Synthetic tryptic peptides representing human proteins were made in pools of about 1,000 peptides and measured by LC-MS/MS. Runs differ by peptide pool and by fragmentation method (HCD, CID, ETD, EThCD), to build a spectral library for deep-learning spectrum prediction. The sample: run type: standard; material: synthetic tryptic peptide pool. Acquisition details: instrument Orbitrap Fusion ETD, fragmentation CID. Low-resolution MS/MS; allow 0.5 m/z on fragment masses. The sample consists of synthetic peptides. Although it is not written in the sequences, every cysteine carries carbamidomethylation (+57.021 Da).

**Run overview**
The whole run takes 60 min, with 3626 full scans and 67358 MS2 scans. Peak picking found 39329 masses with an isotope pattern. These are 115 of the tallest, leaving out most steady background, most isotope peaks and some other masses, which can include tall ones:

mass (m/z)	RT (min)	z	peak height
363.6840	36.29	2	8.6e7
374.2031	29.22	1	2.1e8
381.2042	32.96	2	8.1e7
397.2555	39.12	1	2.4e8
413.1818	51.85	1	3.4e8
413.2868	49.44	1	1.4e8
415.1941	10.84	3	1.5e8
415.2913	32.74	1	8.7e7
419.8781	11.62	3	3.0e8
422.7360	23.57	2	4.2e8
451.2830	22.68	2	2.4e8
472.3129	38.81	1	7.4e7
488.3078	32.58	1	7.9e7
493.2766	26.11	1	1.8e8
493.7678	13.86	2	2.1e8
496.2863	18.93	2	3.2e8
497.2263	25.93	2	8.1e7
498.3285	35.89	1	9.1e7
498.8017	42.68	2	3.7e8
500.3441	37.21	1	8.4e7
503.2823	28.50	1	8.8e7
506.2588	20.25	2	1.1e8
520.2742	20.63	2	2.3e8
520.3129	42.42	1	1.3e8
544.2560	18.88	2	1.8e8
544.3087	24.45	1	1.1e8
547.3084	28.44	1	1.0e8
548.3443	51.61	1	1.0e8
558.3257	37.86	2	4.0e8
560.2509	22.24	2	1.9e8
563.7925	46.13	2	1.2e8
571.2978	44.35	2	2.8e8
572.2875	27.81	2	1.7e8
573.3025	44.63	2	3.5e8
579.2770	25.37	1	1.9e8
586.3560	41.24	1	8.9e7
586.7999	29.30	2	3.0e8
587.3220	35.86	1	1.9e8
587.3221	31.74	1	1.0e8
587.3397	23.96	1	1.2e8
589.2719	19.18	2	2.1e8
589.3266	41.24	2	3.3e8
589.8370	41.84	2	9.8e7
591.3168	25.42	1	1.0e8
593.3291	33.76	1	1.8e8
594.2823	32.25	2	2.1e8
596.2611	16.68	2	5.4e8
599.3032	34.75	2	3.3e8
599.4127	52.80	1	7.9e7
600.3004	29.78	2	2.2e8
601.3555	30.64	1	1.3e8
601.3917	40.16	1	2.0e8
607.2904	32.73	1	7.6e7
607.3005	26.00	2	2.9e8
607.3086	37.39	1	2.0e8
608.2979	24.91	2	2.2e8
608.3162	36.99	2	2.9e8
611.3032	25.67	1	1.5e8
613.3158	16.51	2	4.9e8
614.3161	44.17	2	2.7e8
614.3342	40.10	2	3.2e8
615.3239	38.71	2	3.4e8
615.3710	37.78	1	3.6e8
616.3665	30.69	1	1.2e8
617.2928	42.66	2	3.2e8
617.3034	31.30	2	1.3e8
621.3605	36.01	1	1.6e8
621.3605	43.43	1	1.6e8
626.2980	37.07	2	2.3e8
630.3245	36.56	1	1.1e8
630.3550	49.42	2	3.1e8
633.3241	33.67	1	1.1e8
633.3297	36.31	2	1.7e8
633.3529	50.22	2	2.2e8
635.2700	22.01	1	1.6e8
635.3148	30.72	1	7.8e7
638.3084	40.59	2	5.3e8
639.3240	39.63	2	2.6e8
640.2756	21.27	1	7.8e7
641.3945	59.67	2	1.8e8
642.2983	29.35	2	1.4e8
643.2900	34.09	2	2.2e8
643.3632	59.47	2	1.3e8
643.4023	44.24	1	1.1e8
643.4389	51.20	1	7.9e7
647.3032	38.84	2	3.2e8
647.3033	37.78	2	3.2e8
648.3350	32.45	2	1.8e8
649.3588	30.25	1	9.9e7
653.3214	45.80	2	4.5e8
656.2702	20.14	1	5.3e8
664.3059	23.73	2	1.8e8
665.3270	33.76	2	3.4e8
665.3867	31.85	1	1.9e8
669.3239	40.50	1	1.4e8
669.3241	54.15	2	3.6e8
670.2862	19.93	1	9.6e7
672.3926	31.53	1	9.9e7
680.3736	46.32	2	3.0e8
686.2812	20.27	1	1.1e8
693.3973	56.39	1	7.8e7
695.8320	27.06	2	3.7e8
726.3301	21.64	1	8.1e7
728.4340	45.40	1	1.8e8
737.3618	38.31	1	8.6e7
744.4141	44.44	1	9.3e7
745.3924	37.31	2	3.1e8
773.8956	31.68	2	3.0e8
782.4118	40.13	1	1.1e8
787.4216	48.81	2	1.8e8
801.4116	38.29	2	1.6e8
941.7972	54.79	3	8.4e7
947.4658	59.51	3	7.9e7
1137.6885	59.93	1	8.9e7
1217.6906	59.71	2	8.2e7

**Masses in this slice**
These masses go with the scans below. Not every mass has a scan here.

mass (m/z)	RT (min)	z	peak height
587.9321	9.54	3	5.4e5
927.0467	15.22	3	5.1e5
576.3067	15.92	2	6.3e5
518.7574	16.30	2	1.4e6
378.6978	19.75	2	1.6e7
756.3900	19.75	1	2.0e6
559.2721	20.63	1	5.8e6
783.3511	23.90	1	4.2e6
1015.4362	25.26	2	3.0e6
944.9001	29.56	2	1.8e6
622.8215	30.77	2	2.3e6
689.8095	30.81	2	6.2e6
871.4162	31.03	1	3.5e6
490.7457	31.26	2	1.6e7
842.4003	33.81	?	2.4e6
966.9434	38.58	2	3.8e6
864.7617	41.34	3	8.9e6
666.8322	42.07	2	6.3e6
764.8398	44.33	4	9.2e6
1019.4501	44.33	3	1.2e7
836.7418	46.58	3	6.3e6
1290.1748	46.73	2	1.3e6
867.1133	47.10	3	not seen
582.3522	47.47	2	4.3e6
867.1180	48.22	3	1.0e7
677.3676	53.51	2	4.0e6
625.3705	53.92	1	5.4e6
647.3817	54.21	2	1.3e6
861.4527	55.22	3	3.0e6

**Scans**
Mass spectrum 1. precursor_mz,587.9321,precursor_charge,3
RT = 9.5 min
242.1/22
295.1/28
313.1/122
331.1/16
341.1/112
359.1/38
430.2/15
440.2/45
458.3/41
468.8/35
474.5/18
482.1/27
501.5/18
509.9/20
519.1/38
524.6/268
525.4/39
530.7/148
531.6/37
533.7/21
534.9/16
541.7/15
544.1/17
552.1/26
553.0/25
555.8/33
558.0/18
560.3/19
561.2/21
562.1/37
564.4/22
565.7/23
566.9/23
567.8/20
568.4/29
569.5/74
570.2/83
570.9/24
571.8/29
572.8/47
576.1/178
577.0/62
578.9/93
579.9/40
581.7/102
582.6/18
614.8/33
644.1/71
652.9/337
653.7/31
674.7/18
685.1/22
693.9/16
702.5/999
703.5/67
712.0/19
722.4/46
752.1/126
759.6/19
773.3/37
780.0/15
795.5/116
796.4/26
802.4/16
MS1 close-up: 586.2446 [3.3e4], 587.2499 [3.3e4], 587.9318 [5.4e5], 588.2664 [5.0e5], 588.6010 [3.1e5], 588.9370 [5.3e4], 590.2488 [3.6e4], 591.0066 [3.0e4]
Call: GDSVVQNNNTSQM[Oxidation]SHK [strong]
What each peak is:
  652.9 y11++
  702.5 y12++
  752.1 y13++
  795.5 y14++
  530.7 y14+++
  359.1 b4
  458.3 b5
  242.1 b3-H2O
  341.1 b4-H2O
  440.2 b5-H2O

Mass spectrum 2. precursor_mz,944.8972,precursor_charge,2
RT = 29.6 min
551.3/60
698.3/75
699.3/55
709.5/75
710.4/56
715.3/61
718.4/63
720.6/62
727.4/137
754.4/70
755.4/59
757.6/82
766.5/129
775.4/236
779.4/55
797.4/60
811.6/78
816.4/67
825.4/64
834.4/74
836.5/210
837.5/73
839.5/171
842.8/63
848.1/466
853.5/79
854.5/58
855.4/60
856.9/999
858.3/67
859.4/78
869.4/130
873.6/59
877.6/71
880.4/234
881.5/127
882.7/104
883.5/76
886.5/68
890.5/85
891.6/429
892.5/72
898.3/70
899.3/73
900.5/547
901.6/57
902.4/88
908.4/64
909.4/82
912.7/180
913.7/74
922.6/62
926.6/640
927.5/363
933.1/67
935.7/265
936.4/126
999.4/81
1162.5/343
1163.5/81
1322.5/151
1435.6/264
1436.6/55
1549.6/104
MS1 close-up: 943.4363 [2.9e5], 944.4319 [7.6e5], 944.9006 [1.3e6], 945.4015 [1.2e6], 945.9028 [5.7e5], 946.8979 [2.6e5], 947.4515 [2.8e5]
Call: GSLCQSHQTYCLNYSA [very strong]
What each peak is:
  727.4 y6
  890.5 y7
  816.4 y13++
  898.3 b8
  999.4 b9
  1162.5 b10
  1322.5 b11
  1435.6 b12
  1549.6 b13
  775.4 b13++
  856.9 b14++
  900.5 b15++
  880.4 b8-H2O
  935.7 p-H2O++
  881.5 b8-H2O M+1
  1163.5 b10 M+1
  1436.6 b12 M+1

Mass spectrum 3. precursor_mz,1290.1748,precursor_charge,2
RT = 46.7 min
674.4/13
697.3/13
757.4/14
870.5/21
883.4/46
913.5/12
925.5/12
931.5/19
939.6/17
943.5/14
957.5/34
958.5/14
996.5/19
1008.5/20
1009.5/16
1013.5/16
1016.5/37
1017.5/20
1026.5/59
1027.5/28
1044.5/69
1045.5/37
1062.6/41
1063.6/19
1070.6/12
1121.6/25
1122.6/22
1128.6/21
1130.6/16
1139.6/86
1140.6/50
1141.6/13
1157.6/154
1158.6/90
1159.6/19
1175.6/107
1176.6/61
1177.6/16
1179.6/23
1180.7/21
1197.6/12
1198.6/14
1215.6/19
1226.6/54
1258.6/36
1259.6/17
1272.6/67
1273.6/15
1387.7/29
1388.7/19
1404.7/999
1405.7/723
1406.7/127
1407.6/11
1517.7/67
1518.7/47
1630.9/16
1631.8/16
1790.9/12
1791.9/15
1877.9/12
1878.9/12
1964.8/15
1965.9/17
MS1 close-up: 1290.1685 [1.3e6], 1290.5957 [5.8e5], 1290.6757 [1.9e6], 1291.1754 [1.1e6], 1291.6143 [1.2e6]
Call: ISSLTLSSCLIPQYNQEASVLQK [strong]
What each peak is:
  1016.5 y9
  1179.6 y10
  1404.7 y12
  1517.7 y13
  1062.6 b10
  1175.6 b11
  1272.6 b12
  1387.7 y12-NH3
  1044.5 b10-H2O
  1157.6 b11-H2O
  1017.5 y9 M+1
  1063.6 b10 M+1
  1158.6 b11-H2O M+1
  1176.6 b11 M+1
  1180.7 y10 M+1
  1273.6 b12 M+1
  1388.7 y12-NH3 M+1
  1405.7 y12 M+1
  1518.7 y13 M+1

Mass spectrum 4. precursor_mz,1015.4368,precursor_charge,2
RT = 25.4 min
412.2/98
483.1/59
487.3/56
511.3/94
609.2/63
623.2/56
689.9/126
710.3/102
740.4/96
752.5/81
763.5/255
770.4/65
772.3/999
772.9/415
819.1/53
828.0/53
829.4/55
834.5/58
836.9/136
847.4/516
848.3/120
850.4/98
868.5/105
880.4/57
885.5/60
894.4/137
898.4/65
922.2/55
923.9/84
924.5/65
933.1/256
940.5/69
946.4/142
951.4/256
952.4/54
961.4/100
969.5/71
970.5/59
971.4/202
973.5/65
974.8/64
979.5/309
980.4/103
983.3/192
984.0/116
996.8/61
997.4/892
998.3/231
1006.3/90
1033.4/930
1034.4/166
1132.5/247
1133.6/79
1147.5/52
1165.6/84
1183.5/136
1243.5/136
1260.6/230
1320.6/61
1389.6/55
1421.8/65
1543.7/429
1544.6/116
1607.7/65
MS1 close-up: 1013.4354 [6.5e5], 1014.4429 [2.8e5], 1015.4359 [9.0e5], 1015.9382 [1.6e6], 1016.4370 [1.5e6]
Call: ELDEPGEQVSVHTGEQEM[Oxidation] [very strong]
What each peak is:
  609.2 y5
  710.3 y6
  847.4 y7
  946.4 y8
  1033.4 y9
  1132.5 y10
  1260.6 y11
  1389.6 y12
  1543.7 y14
  772.3 y14++
  836.9 y15++
  894.4 y16++
  487.3 b4
  770.4 b7
  898.4 b8
  997.4 b9
  1183.5 b11
  1320.6 b12
  1421.8 b13
  1607.7 b15
  868.5 b16++
  933.1 b17++
  829.4 y7-H2O
  1243.5 y11-NH3
  763.5 y14-H2O++
  828.0 y15-H2O++
  885.5 y16-H2O++
  623.2 b6-H2O
  752.5 b7-H2O
  880.4 b8-H2O
  979.5 b9-H2O
  1165.6 b11-H2O
  969.5 a9
  1006.3 p-H2O++
  848.3 y7 M+1
  998.3 b9 M+1
  1034.4 y9 M+1
  1133.6 y10 M+1
  1544.6 y14 M+1

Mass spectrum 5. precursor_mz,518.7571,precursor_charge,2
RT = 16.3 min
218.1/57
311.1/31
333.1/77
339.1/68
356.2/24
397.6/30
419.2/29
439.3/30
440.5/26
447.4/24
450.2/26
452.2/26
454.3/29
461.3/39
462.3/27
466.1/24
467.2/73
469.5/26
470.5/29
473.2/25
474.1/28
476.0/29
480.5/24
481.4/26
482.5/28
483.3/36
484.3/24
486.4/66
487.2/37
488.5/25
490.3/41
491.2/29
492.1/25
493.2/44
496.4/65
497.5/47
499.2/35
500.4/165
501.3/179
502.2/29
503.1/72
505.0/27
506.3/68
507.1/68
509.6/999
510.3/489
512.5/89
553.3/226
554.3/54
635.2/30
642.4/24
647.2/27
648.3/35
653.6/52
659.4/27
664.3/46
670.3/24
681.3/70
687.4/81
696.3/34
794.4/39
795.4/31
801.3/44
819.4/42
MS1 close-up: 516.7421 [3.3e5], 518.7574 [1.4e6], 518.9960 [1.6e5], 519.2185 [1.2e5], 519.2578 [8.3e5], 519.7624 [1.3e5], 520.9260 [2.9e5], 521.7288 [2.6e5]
Call: QNLQGYDAK [very strong]
What each peak is:
  218.1 y2
  333.1 y3
  553.3 y5
  681.3 y6
  794.4 y7
  356.2 b3
  819.4 b7
  339.1 b3-NH3
  687.4 b6-NH3
  801.3 b7-H2O
  509.6 p-H2O++
  554.3 y5 M+1

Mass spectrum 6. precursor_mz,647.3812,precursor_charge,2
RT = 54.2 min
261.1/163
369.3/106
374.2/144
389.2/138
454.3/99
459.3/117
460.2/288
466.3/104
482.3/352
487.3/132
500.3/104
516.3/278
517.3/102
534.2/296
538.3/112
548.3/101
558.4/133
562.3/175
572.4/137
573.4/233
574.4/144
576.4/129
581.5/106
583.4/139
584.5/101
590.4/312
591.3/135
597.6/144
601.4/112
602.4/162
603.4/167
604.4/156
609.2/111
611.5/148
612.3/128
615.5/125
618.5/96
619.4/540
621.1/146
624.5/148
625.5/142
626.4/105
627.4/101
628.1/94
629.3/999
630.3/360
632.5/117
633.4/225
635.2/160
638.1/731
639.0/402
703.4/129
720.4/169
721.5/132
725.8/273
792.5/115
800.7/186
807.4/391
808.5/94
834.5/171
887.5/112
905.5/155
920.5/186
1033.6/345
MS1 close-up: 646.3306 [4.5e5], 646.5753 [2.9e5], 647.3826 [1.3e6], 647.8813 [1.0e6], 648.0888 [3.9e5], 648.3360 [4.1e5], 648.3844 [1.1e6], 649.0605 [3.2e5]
Call: FIILSFLAQNK [very strong]
What each peak is:
  389.2 y3
  460.2 y4
  573.4 y5
  720.4 y6
  807.4 y7
  920.5 y8
  1033.6 y9
  374.2 b3
  487.3 b4
  834.5 b7
  905.5 b8
  887.5 b8-H2O
  459.3 a4
  261.1 y2 or b2
  703.4 b6-H2O or y6-NH3
  638.1 p-H2O++
  808.5 y7 M+1

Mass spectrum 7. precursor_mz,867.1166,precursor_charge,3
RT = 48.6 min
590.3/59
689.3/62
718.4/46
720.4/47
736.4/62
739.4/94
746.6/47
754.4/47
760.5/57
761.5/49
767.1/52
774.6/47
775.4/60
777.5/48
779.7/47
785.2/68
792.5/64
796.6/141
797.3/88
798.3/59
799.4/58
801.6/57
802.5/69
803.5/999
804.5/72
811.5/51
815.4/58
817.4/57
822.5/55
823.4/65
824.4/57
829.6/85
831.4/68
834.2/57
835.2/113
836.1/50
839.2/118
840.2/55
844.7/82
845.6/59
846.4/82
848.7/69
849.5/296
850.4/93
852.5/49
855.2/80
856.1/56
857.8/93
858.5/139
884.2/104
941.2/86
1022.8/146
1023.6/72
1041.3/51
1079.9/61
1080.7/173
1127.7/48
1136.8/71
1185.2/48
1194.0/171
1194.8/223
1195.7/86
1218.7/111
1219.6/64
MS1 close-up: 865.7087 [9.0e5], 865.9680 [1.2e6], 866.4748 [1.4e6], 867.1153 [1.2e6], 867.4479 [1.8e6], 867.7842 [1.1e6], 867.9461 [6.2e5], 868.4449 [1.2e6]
Call: VLNLDYNPLGDHVAGM[Oxidation]LAVAVASSR picked at isotope +1 [moderate]
What each peak is:
  590.3 y6
  689.3 y7
  760.5 y8
  884.2 y18++
  941.2 y19++
  1022.8 y20++
  1194.0 y23++
  718.4 b6

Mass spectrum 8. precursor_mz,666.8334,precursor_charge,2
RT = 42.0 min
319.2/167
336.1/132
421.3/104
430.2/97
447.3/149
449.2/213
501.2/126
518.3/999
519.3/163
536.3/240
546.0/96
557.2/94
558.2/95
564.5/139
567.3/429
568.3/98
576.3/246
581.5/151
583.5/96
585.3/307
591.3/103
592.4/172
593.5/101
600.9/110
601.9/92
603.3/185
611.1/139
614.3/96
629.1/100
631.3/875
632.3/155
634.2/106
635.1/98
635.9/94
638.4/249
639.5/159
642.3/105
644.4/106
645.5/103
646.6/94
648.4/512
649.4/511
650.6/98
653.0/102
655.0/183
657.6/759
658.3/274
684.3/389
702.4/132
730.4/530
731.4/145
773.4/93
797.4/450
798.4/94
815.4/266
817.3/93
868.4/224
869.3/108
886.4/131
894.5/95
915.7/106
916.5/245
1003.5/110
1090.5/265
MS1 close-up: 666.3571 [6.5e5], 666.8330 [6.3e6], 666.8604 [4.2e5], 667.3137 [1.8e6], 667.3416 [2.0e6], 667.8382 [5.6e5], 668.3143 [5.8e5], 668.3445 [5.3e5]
Call: ELSSWVLAQHY [very strong]
What each peak is:
  319.2 y2
  447.3 y3
  518.3 y4
  631.3 y5
  730.4 y6
  916.5 y7
  1003.5 y8
  1090.5 y9
  546.0 y9++
  603.3 b5
  702.4 b6
  815.4 b7
  886.4 b8
  430.2 y3-NH3
  501.2 y4-NH3
  585.3 b5-H2O
  684.3 b6-H2O
  797.4 b7-H2O
  868.4 b8-H2O
  657.6 p-H2O++
  519.3 y4 M+1
  632.3 y5 M+1
  731.4 y6 M+1
  798.4 b7-H2O M+1
  869.3 b8-H2O M+1

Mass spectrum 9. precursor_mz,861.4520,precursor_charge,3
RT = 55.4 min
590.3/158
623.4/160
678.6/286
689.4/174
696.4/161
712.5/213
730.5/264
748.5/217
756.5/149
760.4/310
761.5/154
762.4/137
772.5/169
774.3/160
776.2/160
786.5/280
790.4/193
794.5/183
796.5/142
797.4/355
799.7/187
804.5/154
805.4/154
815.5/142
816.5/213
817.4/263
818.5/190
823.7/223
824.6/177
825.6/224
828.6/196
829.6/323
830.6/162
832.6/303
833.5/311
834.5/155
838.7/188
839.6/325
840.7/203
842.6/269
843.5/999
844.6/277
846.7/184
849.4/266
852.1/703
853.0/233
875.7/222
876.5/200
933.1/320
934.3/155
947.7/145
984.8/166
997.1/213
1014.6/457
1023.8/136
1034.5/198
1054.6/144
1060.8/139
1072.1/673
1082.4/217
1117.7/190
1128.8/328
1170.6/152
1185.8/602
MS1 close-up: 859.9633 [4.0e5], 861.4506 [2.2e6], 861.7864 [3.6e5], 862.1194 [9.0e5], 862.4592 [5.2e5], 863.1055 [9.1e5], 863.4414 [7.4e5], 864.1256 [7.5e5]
Call: VLNLDYNPLGDHVAGMLAVAVASSR [very strong]
What each peak is:
  590.3 y6
  689.4 y7
  760.4 y8
  933.1 y19++
  1014.6 y20++
  1072.1 y21++
  1128.8 y22++
  1185.8 y23++
  832.6 b7
  947.7 b18++
  997.1 b19++
  1117.7 b22++

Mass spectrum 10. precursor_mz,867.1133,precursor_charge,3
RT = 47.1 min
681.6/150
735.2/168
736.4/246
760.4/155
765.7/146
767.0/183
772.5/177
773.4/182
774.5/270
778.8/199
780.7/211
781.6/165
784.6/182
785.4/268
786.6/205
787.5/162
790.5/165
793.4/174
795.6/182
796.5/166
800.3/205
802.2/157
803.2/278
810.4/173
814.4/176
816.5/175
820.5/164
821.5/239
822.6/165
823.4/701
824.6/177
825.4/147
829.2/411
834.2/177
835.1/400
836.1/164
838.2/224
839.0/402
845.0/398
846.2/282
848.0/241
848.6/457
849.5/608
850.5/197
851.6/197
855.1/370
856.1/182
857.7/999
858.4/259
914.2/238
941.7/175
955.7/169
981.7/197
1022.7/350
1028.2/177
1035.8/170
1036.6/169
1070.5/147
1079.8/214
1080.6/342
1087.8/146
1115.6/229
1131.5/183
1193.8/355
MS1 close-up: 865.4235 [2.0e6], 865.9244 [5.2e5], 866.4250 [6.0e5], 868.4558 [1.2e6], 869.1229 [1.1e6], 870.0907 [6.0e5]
Call: no reliable match

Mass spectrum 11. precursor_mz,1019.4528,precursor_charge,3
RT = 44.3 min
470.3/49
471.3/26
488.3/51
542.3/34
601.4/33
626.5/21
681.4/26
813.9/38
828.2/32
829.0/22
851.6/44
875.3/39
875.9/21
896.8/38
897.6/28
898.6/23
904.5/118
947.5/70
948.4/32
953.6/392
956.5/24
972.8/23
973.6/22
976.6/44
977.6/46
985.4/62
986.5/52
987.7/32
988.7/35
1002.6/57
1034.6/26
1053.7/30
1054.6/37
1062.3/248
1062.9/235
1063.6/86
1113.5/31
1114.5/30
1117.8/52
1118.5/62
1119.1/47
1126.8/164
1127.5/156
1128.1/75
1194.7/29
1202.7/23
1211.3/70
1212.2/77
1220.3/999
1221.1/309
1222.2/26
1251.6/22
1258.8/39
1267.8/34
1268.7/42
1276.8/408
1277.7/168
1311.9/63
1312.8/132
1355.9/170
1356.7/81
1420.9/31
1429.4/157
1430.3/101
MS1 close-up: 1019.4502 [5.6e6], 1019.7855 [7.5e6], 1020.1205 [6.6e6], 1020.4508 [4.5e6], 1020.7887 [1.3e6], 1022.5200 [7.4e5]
Call: SIFSAIWEGNCHFEQHQGQEEGYFR [strong]
What each peak is:
  542.3 y4
  985.4 y8
  1113.5 y9
  976.6 y15++
  1062.3 y17++
  1126.8 y18++
  488.3 b5-H2O
  601.4 b6-H2O

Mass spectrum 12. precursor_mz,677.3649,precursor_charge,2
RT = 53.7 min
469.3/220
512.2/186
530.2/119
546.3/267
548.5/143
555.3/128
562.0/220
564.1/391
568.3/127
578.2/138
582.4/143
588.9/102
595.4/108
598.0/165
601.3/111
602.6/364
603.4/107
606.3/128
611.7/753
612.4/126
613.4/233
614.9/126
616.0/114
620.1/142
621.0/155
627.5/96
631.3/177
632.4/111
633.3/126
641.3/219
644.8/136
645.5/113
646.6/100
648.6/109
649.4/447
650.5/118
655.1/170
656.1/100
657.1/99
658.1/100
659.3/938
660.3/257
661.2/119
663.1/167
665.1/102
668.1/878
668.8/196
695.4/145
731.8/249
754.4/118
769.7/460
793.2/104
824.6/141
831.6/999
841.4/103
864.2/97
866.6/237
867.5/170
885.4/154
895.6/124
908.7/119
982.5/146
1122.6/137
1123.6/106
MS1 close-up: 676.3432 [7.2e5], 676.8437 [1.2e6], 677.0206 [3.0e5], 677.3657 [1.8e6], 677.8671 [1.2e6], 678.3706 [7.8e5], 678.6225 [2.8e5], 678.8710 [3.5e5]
Call: EELSAELLHLSL [very strong]
What each peak is:
  469.3 y4
  582.4 y5
  695.4 y6
  824.6 y7
  895.6 y8
  982.5 y9
  548.5 y10++
  530.2 b5
  659.3 b6
  885.4 b8
  512.2 b5-H2O
  641.3 b6-H2O
  754.4 b7-H2O
  668.1 p-H2O++
  660.3 b6 M+1

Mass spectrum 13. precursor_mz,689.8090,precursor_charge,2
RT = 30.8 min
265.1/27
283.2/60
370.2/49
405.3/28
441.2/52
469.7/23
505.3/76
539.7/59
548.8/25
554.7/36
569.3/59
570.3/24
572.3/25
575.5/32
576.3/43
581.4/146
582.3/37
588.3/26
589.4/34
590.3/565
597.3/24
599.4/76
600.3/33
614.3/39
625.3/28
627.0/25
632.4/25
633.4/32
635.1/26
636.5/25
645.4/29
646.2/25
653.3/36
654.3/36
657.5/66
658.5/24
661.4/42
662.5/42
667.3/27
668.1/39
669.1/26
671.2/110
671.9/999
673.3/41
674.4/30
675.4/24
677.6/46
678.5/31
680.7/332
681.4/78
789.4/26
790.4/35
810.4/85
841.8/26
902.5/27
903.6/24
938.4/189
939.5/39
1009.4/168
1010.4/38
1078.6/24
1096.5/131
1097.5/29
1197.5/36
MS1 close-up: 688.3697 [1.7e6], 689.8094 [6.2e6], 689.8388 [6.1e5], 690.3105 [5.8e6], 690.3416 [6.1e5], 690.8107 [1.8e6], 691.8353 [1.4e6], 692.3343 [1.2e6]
Call: HESLDDLQASTY [very strong]
What each peak is:
  283.2 y2
  370.2 y3
  441.2 y4
  569.3 y5
  810.4 b7
  938.4 b8
  1009.4 b9
  1096.5 b10
  1197.5 b11
  1078.6 b10-H2O
  590.3 b11-H2O++
  680.7 p-H2O++
  570.3 y5 M+1
  939.5 b8 M+1
  1010.4 b9 M+1
  1097.5 b10 M+1

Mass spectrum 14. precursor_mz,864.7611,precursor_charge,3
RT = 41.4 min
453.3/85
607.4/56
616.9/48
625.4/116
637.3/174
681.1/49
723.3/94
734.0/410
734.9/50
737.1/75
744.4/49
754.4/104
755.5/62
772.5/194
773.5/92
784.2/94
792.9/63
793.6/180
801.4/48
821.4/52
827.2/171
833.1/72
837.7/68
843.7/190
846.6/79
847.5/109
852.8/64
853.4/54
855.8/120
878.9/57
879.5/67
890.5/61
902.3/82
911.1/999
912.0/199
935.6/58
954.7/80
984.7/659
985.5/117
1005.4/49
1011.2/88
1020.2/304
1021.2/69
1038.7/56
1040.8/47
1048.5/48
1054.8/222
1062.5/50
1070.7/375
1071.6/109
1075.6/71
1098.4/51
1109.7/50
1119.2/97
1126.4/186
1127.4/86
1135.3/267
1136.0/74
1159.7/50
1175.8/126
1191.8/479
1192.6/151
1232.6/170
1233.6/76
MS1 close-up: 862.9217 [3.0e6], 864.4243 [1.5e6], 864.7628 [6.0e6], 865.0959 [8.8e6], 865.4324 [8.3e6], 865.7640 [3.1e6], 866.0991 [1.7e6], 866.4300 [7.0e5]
Call: PILETAFPAGEPHPSPLDSIM[Oxidation]SNR [very strong]
What each peak is:
  723.3 y6
  1048.5 y9
  1232.6 y11
  616.9 y11++
  734.0 y13++
  827.2 y15++
  911.1 y17++
  984.7 y18++
  1020.2 y19++
  1070.7 y20++
  1191.8 y22++
  453.3 b4
  625.4 b6
  772.5 b7
  935.6 b18++
  754.4 b7-H2O
  1135.3 y21++ or y10
  755.5 b7-H2O M+1
  773.5 b7 M+1
  1233.6 y11 M+1

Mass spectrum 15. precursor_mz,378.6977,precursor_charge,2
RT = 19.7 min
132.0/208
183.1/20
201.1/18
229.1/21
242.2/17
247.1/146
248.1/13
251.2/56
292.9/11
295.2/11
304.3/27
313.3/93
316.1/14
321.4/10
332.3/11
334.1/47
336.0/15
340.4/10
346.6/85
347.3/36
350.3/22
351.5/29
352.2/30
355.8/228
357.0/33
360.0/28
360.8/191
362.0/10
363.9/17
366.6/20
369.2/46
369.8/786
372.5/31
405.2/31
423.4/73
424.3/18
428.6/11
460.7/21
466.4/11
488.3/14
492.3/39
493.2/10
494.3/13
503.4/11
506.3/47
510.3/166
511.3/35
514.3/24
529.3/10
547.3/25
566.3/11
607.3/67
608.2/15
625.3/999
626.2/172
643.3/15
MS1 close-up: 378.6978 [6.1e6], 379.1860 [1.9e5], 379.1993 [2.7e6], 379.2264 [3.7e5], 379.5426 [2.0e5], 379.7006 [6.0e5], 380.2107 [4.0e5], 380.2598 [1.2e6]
Call: LHTASDL [very strong]
What each peak is:
  132.0 y1
  247.1 y2
  506.3 y5
  251.2 b2
  352.2 b3
  510.3 b5
  625.3 b6
  229.1 y2-H2O
  492.3 b5-H2O
  607.3 b6-H2O
  313.3 b6++ or y6-H2O++
  369.8 p-H2O++
  493.2 b5-H2O M+1
  511.3 b5 M+1
  608.2 b6-H2O M+1
  626.2 b6 M+1

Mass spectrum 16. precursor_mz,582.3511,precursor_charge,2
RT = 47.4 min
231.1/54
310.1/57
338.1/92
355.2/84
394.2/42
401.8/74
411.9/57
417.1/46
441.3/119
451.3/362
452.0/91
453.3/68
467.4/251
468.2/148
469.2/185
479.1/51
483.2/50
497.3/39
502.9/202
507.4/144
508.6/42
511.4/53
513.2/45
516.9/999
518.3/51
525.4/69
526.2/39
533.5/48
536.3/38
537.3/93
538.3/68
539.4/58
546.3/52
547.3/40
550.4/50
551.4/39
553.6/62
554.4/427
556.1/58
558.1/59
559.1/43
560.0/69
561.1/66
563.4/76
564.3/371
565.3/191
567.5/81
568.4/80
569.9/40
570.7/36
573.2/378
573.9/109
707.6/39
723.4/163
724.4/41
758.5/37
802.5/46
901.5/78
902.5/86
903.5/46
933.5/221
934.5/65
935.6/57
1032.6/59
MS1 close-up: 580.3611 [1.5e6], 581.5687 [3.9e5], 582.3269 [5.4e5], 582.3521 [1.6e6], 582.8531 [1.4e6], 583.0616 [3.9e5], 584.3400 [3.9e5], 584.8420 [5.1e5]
Call: MPGARPLPLVL [very strong]
What each peak is:
  231.1 y2
  441.3 y4
  554.4 y5
  513.2 b5
  723.4 b7
  933.5 b9
  467.4 b9++
  802.5 b8-H2O
  516.9 y10++ or b10++
  573.2 p-H2O++
  724.4 b7 M+1
  934.5 b9 M+1

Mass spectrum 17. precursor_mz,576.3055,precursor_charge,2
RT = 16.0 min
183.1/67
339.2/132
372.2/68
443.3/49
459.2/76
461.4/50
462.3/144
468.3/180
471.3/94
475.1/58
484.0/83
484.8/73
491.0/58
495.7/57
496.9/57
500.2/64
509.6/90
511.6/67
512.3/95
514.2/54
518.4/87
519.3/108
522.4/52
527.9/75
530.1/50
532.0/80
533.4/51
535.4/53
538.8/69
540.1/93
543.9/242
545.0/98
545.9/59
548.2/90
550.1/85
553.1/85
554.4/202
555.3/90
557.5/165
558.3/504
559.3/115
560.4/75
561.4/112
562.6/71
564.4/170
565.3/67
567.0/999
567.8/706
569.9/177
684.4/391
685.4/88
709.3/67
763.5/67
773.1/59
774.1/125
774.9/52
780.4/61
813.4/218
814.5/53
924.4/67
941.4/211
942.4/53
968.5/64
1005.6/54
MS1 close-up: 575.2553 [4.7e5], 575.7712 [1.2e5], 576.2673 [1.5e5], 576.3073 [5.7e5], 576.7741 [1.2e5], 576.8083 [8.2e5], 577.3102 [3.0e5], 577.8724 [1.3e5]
Call: PLQEPQSPQK [very strong]
What each peak is:
  372.2 y3
  459.2 y4
  684.4 y6
  813.4 y7
  941.4 y8
  471.3 y8++
  527.9 y9++
  339.2 b3
  468.3 b4
  565.3 b5
  780.4 b7
  1005.6 b9
  924.4 y8-NH3
  548.2 b5-NH3
  763.5 b7-NH3
  183.1 a2
  567.0 p-H2O++
  685.4 y6 M+1
  814.5 y7 M+1
  942.4 y8 M+1

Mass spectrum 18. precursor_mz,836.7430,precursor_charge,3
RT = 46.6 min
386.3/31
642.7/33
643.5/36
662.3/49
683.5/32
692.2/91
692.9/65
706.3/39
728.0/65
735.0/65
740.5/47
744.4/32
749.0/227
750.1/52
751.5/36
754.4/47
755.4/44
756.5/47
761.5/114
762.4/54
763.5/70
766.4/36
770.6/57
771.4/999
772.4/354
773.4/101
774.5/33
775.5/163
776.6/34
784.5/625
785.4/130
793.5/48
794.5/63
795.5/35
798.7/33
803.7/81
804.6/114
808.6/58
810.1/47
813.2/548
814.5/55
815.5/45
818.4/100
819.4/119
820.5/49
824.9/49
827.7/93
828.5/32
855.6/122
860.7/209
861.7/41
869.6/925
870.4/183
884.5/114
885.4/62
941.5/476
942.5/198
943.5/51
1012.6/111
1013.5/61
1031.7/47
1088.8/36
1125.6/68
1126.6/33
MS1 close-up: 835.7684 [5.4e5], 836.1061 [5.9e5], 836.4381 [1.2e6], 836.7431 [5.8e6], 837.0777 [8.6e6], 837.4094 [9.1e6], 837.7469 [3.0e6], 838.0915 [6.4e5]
Call: PDGNHSSDPTEFVLAGLPNLNSAR [strong]
What each peak is:
  771.4 y7
  884.5 y8
  941.5 y9
  1012.6 y10
  1125.6 y11
  692.2 b13++
  749.0 b14++
  784.5 b15++
  813.2 b16++
  869.6 b17++
  775.5 b15-H2O++
  860.7 b17-H2O++
  804.6 y23+++ or b16-NH3++
  772.4 y7 M+1
  885.4 y8 M+1
  942.5 y9 M+1
  1013.5 y10 M+1
  1126.6 y11 M+1

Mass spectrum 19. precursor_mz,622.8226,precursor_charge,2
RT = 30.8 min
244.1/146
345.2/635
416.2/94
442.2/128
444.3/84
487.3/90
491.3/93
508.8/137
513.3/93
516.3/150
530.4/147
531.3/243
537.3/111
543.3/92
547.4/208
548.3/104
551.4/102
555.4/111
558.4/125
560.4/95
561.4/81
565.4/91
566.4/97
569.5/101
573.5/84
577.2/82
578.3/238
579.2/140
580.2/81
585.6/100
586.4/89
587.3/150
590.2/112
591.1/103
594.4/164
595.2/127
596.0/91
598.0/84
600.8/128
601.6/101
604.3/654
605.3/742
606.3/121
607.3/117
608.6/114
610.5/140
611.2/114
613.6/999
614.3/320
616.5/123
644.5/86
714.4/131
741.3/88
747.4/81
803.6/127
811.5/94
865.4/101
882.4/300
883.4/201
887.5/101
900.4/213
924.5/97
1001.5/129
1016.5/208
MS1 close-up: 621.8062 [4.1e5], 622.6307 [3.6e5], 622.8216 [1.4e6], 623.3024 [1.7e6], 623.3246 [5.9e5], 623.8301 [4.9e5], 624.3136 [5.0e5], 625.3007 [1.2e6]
Call: DIEENLSVTPK [very strong]
What each peak is:
  244.1 y2
  345.2 y3
  444.3 y4
  531.3 y5
  644.5 y6
  887.5 y8
  1016.5 y9
  508.8 y9++
  565.4 y10++
  487.3 b4
  714.4 b6
  900.4 b8
  1001.5 b9
  513.3 y5-H2O
  882.4 b8-H2O
  613.6 p-H2O++

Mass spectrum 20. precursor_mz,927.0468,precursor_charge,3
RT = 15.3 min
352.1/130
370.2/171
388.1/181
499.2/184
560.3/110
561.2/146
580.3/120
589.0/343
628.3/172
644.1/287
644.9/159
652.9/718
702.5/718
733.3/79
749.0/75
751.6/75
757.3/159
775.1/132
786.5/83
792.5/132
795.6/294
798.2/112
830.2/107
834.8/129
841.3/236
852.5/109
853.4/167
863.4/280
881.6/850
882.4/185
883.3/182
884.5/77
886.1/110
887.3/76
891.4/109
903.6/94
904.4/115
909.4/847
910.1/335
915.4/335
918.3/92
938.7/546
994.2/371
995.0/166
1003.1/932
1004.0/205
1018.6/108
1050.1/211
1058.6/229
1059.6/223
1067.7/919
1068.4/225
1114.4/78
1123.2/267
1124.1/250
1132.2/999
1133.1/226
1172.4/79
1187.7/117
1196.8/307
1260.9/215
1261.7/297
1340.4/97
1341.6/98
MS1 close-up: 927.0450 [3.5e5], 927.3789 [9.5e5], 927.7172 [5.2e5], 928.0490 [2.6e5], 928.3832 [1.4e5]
Compared with scan 1, this peptide measures about 1017.34 Da heavier. Shared peaks include scan 1's y11++, y12++, y13++ and y14++.
Call: EEEEEEENGDSVVQNNNTSQM[Oxidation]SHK [very strong]
What each peak is:
  733.3 y6
  589.0 y10++
  652.9 y11++
  702.5 y12++
  751.6 y13++
  795.6 y14++
  881.6 y16++
  938.7 y17++
  1003.1 y18++
  1132.2 y20++
  1196.8 y21++
  798.2 y21+++
  1260.9 y22++
  841.3 y22+++
  388.1 b3
  775.1 b6
  904.4 b7
  370.2 b3-H2O
  499.2 b4-H2O
  757.3 b6-H2O
  1172.4 b10-H2O
  628.3 b5-H2O or y5-H2O
  1058.6 b19-H2O++ or y19-H2O++
  1067.7 y19++ or b19++

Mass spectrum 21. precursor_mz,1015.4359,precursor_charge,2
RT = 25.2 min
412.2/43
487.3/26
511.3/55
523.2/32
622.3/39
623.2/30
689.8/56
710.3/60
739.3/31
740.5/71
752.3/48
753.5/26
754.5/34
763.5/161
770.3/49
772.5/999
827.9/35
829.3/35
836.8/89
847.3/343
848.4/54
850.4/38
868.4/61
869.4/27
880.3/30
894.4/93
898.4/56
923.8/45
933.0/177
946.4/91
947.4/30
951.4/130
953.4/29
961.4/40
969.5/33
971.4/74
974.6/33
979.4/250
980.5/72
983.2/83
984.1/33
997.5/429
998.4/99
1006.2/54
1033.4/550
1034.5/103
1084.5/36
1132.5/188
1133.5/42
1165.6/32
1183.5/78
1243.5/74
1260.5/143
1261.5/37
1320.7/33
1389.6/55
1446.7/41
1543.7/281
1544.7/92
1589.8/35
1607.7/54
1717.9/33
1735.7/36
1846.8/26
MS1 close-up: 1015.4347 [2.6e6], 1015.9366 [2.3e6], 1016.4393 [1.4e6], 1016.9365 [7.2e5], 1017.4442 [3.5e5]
The same precursor as scan 4 and at about the same time. Recurring here: that scan's y9, y10, y11, y12, y14, y14++, y15++ and y16++.
Call: ELDEPGEQVSVHTGEQEM[Oxidation] [very strong]
What each peak is:
  710.3 y6
  847.3 y7
  946.4 y8
  1033.4 y9
  1132.5 y10
  1260.5 y11
  1389.6 y12
  1446.7 y13
  1543.7 y14
  772.5 y14++
  836.8 y15++
  894.4 y16++
  487.3 b4
  770.3 b7
  898.4 b8
  997.5 b9
  1084.5 b10
  1183.5 b11
  1320.7 b12
  1607.7 b15
  1735.7 b16
  933.0 b17++
  829.3 y7-H2O
  1243.5 y11-NH3
  763.5 y14-H2O++
  752.3 b7-H2O
  880.3 b8-H2O
  979.4 b9-H2O
  1165.6 b11-H2O
  1589.8 b15-H2O
  1717.9 b16-H2O
  1846.8 b17-H2O
  969.5 a9
  753.5 b7-H2O M+1
  848.4 y7 M+1
  947.4 y8 M+1
  998.4 b9 M+1
  1034.5 y9 M+1
  1133.5 y10 M+1
  1261.5 y11 M+1
  1544.7 y14 M+1

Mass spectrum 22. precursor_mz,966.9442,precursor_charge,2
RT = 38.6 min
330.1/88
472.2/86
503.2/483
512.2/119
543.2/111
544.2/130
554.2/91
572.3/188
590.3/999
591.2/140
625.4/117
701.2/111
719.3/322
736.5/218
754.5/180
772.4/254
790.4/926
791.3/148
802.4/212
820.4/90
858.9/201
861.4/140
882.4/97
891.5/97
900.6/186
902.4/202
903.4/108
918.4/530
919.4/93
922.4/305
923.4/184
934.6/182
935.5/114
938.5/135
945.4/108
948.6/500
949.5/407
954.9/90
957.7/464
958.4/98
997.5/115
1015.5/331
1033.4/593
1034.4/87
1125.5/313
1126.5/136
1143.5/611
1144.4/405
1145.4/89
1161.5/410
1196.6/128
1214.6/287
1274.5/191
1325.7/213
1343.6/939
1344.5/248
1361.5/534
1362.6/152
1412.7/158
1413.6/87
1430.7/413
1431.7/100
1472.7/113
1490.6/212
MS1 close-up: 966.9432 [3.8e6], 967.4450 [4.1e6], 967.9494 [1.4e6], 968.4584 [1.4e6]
Call: SEILESLQDGAAESPYSH [very strong]
What each peak is:
  503.2 y4
  590.3 y5
  719.3 y6
  790.4 y7
  861.4 y8
  918.4 y9
  1033.4 y10
  1161.5 y11
  1274.5 y12
  1361.5 y13
  1490.6 y14
  802.4 y15++
  858.9 y16++
  330.1 b3
  572.3 b5
  772.4 b7
  900.6 b8
  1015.5 b9
  1143.5 b11
  1214.6 b12
  1343.6 b13
  1430.7 b14
  701.2 y6-H2O
  1472.7 y14-H2O
  554.2 b5-H2O
  754.5 b7-H2O
  882.4 b8-H2O
  997.5 b9-H2O
  1125.5 b11-H2O
  1196.6 b12-H2O
  1325.7 b13-H2O
  1412.7 b14-H2O
  544.2 a5
  957.7 p-H2O++
  591.2 y5 M+1
  791.3 y7 M+1
  919.4 y9 M+1
  1034.4 y10 M+1
  1144.4 b11 M+1
  1362.6 y13 M+1
  1431.7 b14 M+1

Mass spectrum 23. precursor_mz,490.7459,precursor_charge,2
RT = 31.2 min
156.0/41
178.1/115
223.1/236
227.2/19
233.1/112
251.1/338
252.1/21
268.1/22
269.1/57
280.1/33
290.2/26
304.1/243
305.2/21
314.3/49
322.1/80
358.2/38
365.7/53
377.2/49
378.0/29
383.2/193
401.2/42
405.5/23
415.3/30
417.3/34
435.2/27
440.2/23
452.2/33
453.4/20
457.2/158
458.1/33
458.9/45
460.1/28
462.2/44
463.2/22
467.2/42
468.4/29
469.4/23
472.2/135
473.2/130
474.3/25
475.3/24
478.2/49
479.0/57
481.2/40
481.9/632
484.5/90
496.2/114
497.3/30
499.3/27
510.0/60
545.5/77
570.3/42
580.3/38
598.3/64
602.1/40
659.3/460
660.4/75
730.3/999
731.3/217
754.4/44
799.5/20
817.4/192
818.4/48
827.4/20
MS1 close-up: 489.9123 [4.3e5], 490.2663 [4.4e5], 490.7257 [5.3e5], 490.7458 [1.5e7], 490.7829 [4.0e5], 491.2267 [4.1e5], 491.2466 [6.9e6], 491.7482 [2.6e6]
Call: YSAYLNIH [very strong]
What each peak is:
  156.0 y1
  269.1 y2
  383.2 y3
  496.2 y4
  659.3 y5
  730.3 y6
  817.4 y7
  251.1 b2
  322.1 b3
  598.3 b5
  799.5 y7-H2O
  233.1 b2-H2O
  304.1 b3-H2O
  467.2 b4-H2O
  580.3 b5-H2O
  223.1 a2
  457.2 a4
  481.9 p-H2O++
  497.3 y4 M+1
  660.4 y5 M+1
  731.3 y6 M+1
  818.4 y7 M+1

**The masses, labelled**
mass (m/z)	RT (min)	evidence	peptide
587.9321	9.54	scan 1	GDSVVQNNNTSQM[Oxidation]SHK
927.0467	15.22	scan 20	EEEEEEENGDSVVQNNNTSQM[Oxidation]SHK
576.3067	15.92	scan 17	PLQEPQSPQK
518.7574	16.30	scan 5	QNLQGYDAK
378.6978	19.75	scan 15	LHTASDL
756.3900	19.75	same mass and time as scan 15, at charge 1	LHTASDL
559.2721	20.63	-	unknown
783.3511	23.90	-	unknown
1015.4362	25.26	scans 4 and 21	ELDEPGEQVSVHTGEQEM[Oxidation]
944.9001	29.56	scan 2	GSLCQSHQTYCLNYSA
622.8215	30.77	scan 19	DIEENLSVTPK
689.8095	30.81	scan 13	HESLDDLQASTY
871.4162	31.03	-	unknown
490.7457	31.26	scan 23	YSAYLNIH
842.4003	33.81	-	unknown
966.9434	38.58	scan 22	SEILESLQDGAAESPYSH
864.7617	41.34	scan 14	PILETAFPAGEPHPSPLDSIM[Oxidation]SNR
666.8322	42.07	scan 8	ELSSWVLAQHY
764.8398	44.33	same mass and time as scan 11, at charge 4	SIFSAIWEGNCHFEQHQGQEEGYFR
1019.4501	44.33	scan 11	SIFSAIWEGNCHFEQHQGQEEGYFR
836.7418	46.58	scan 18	PDGNHSSDPTEFVLAGLPNLNSAR
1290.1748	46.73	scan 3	ISSLTLSSCLIPQYNQEASVLQK
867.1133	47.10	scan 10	unknown
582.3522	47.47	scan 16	MPGARPLPLVL
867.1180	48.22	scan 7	VLNLDYNPLGDHVAGM[Oxidation]LAVAVASSR picked at isotope +1 (uncertain)
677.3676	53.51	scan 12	EELSAELLHLSL
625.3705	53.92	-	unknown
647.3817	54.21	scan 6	FIILSFLAQNK
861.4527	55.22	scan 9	VLNLDYNPLGDHVAGMLAVAVASSR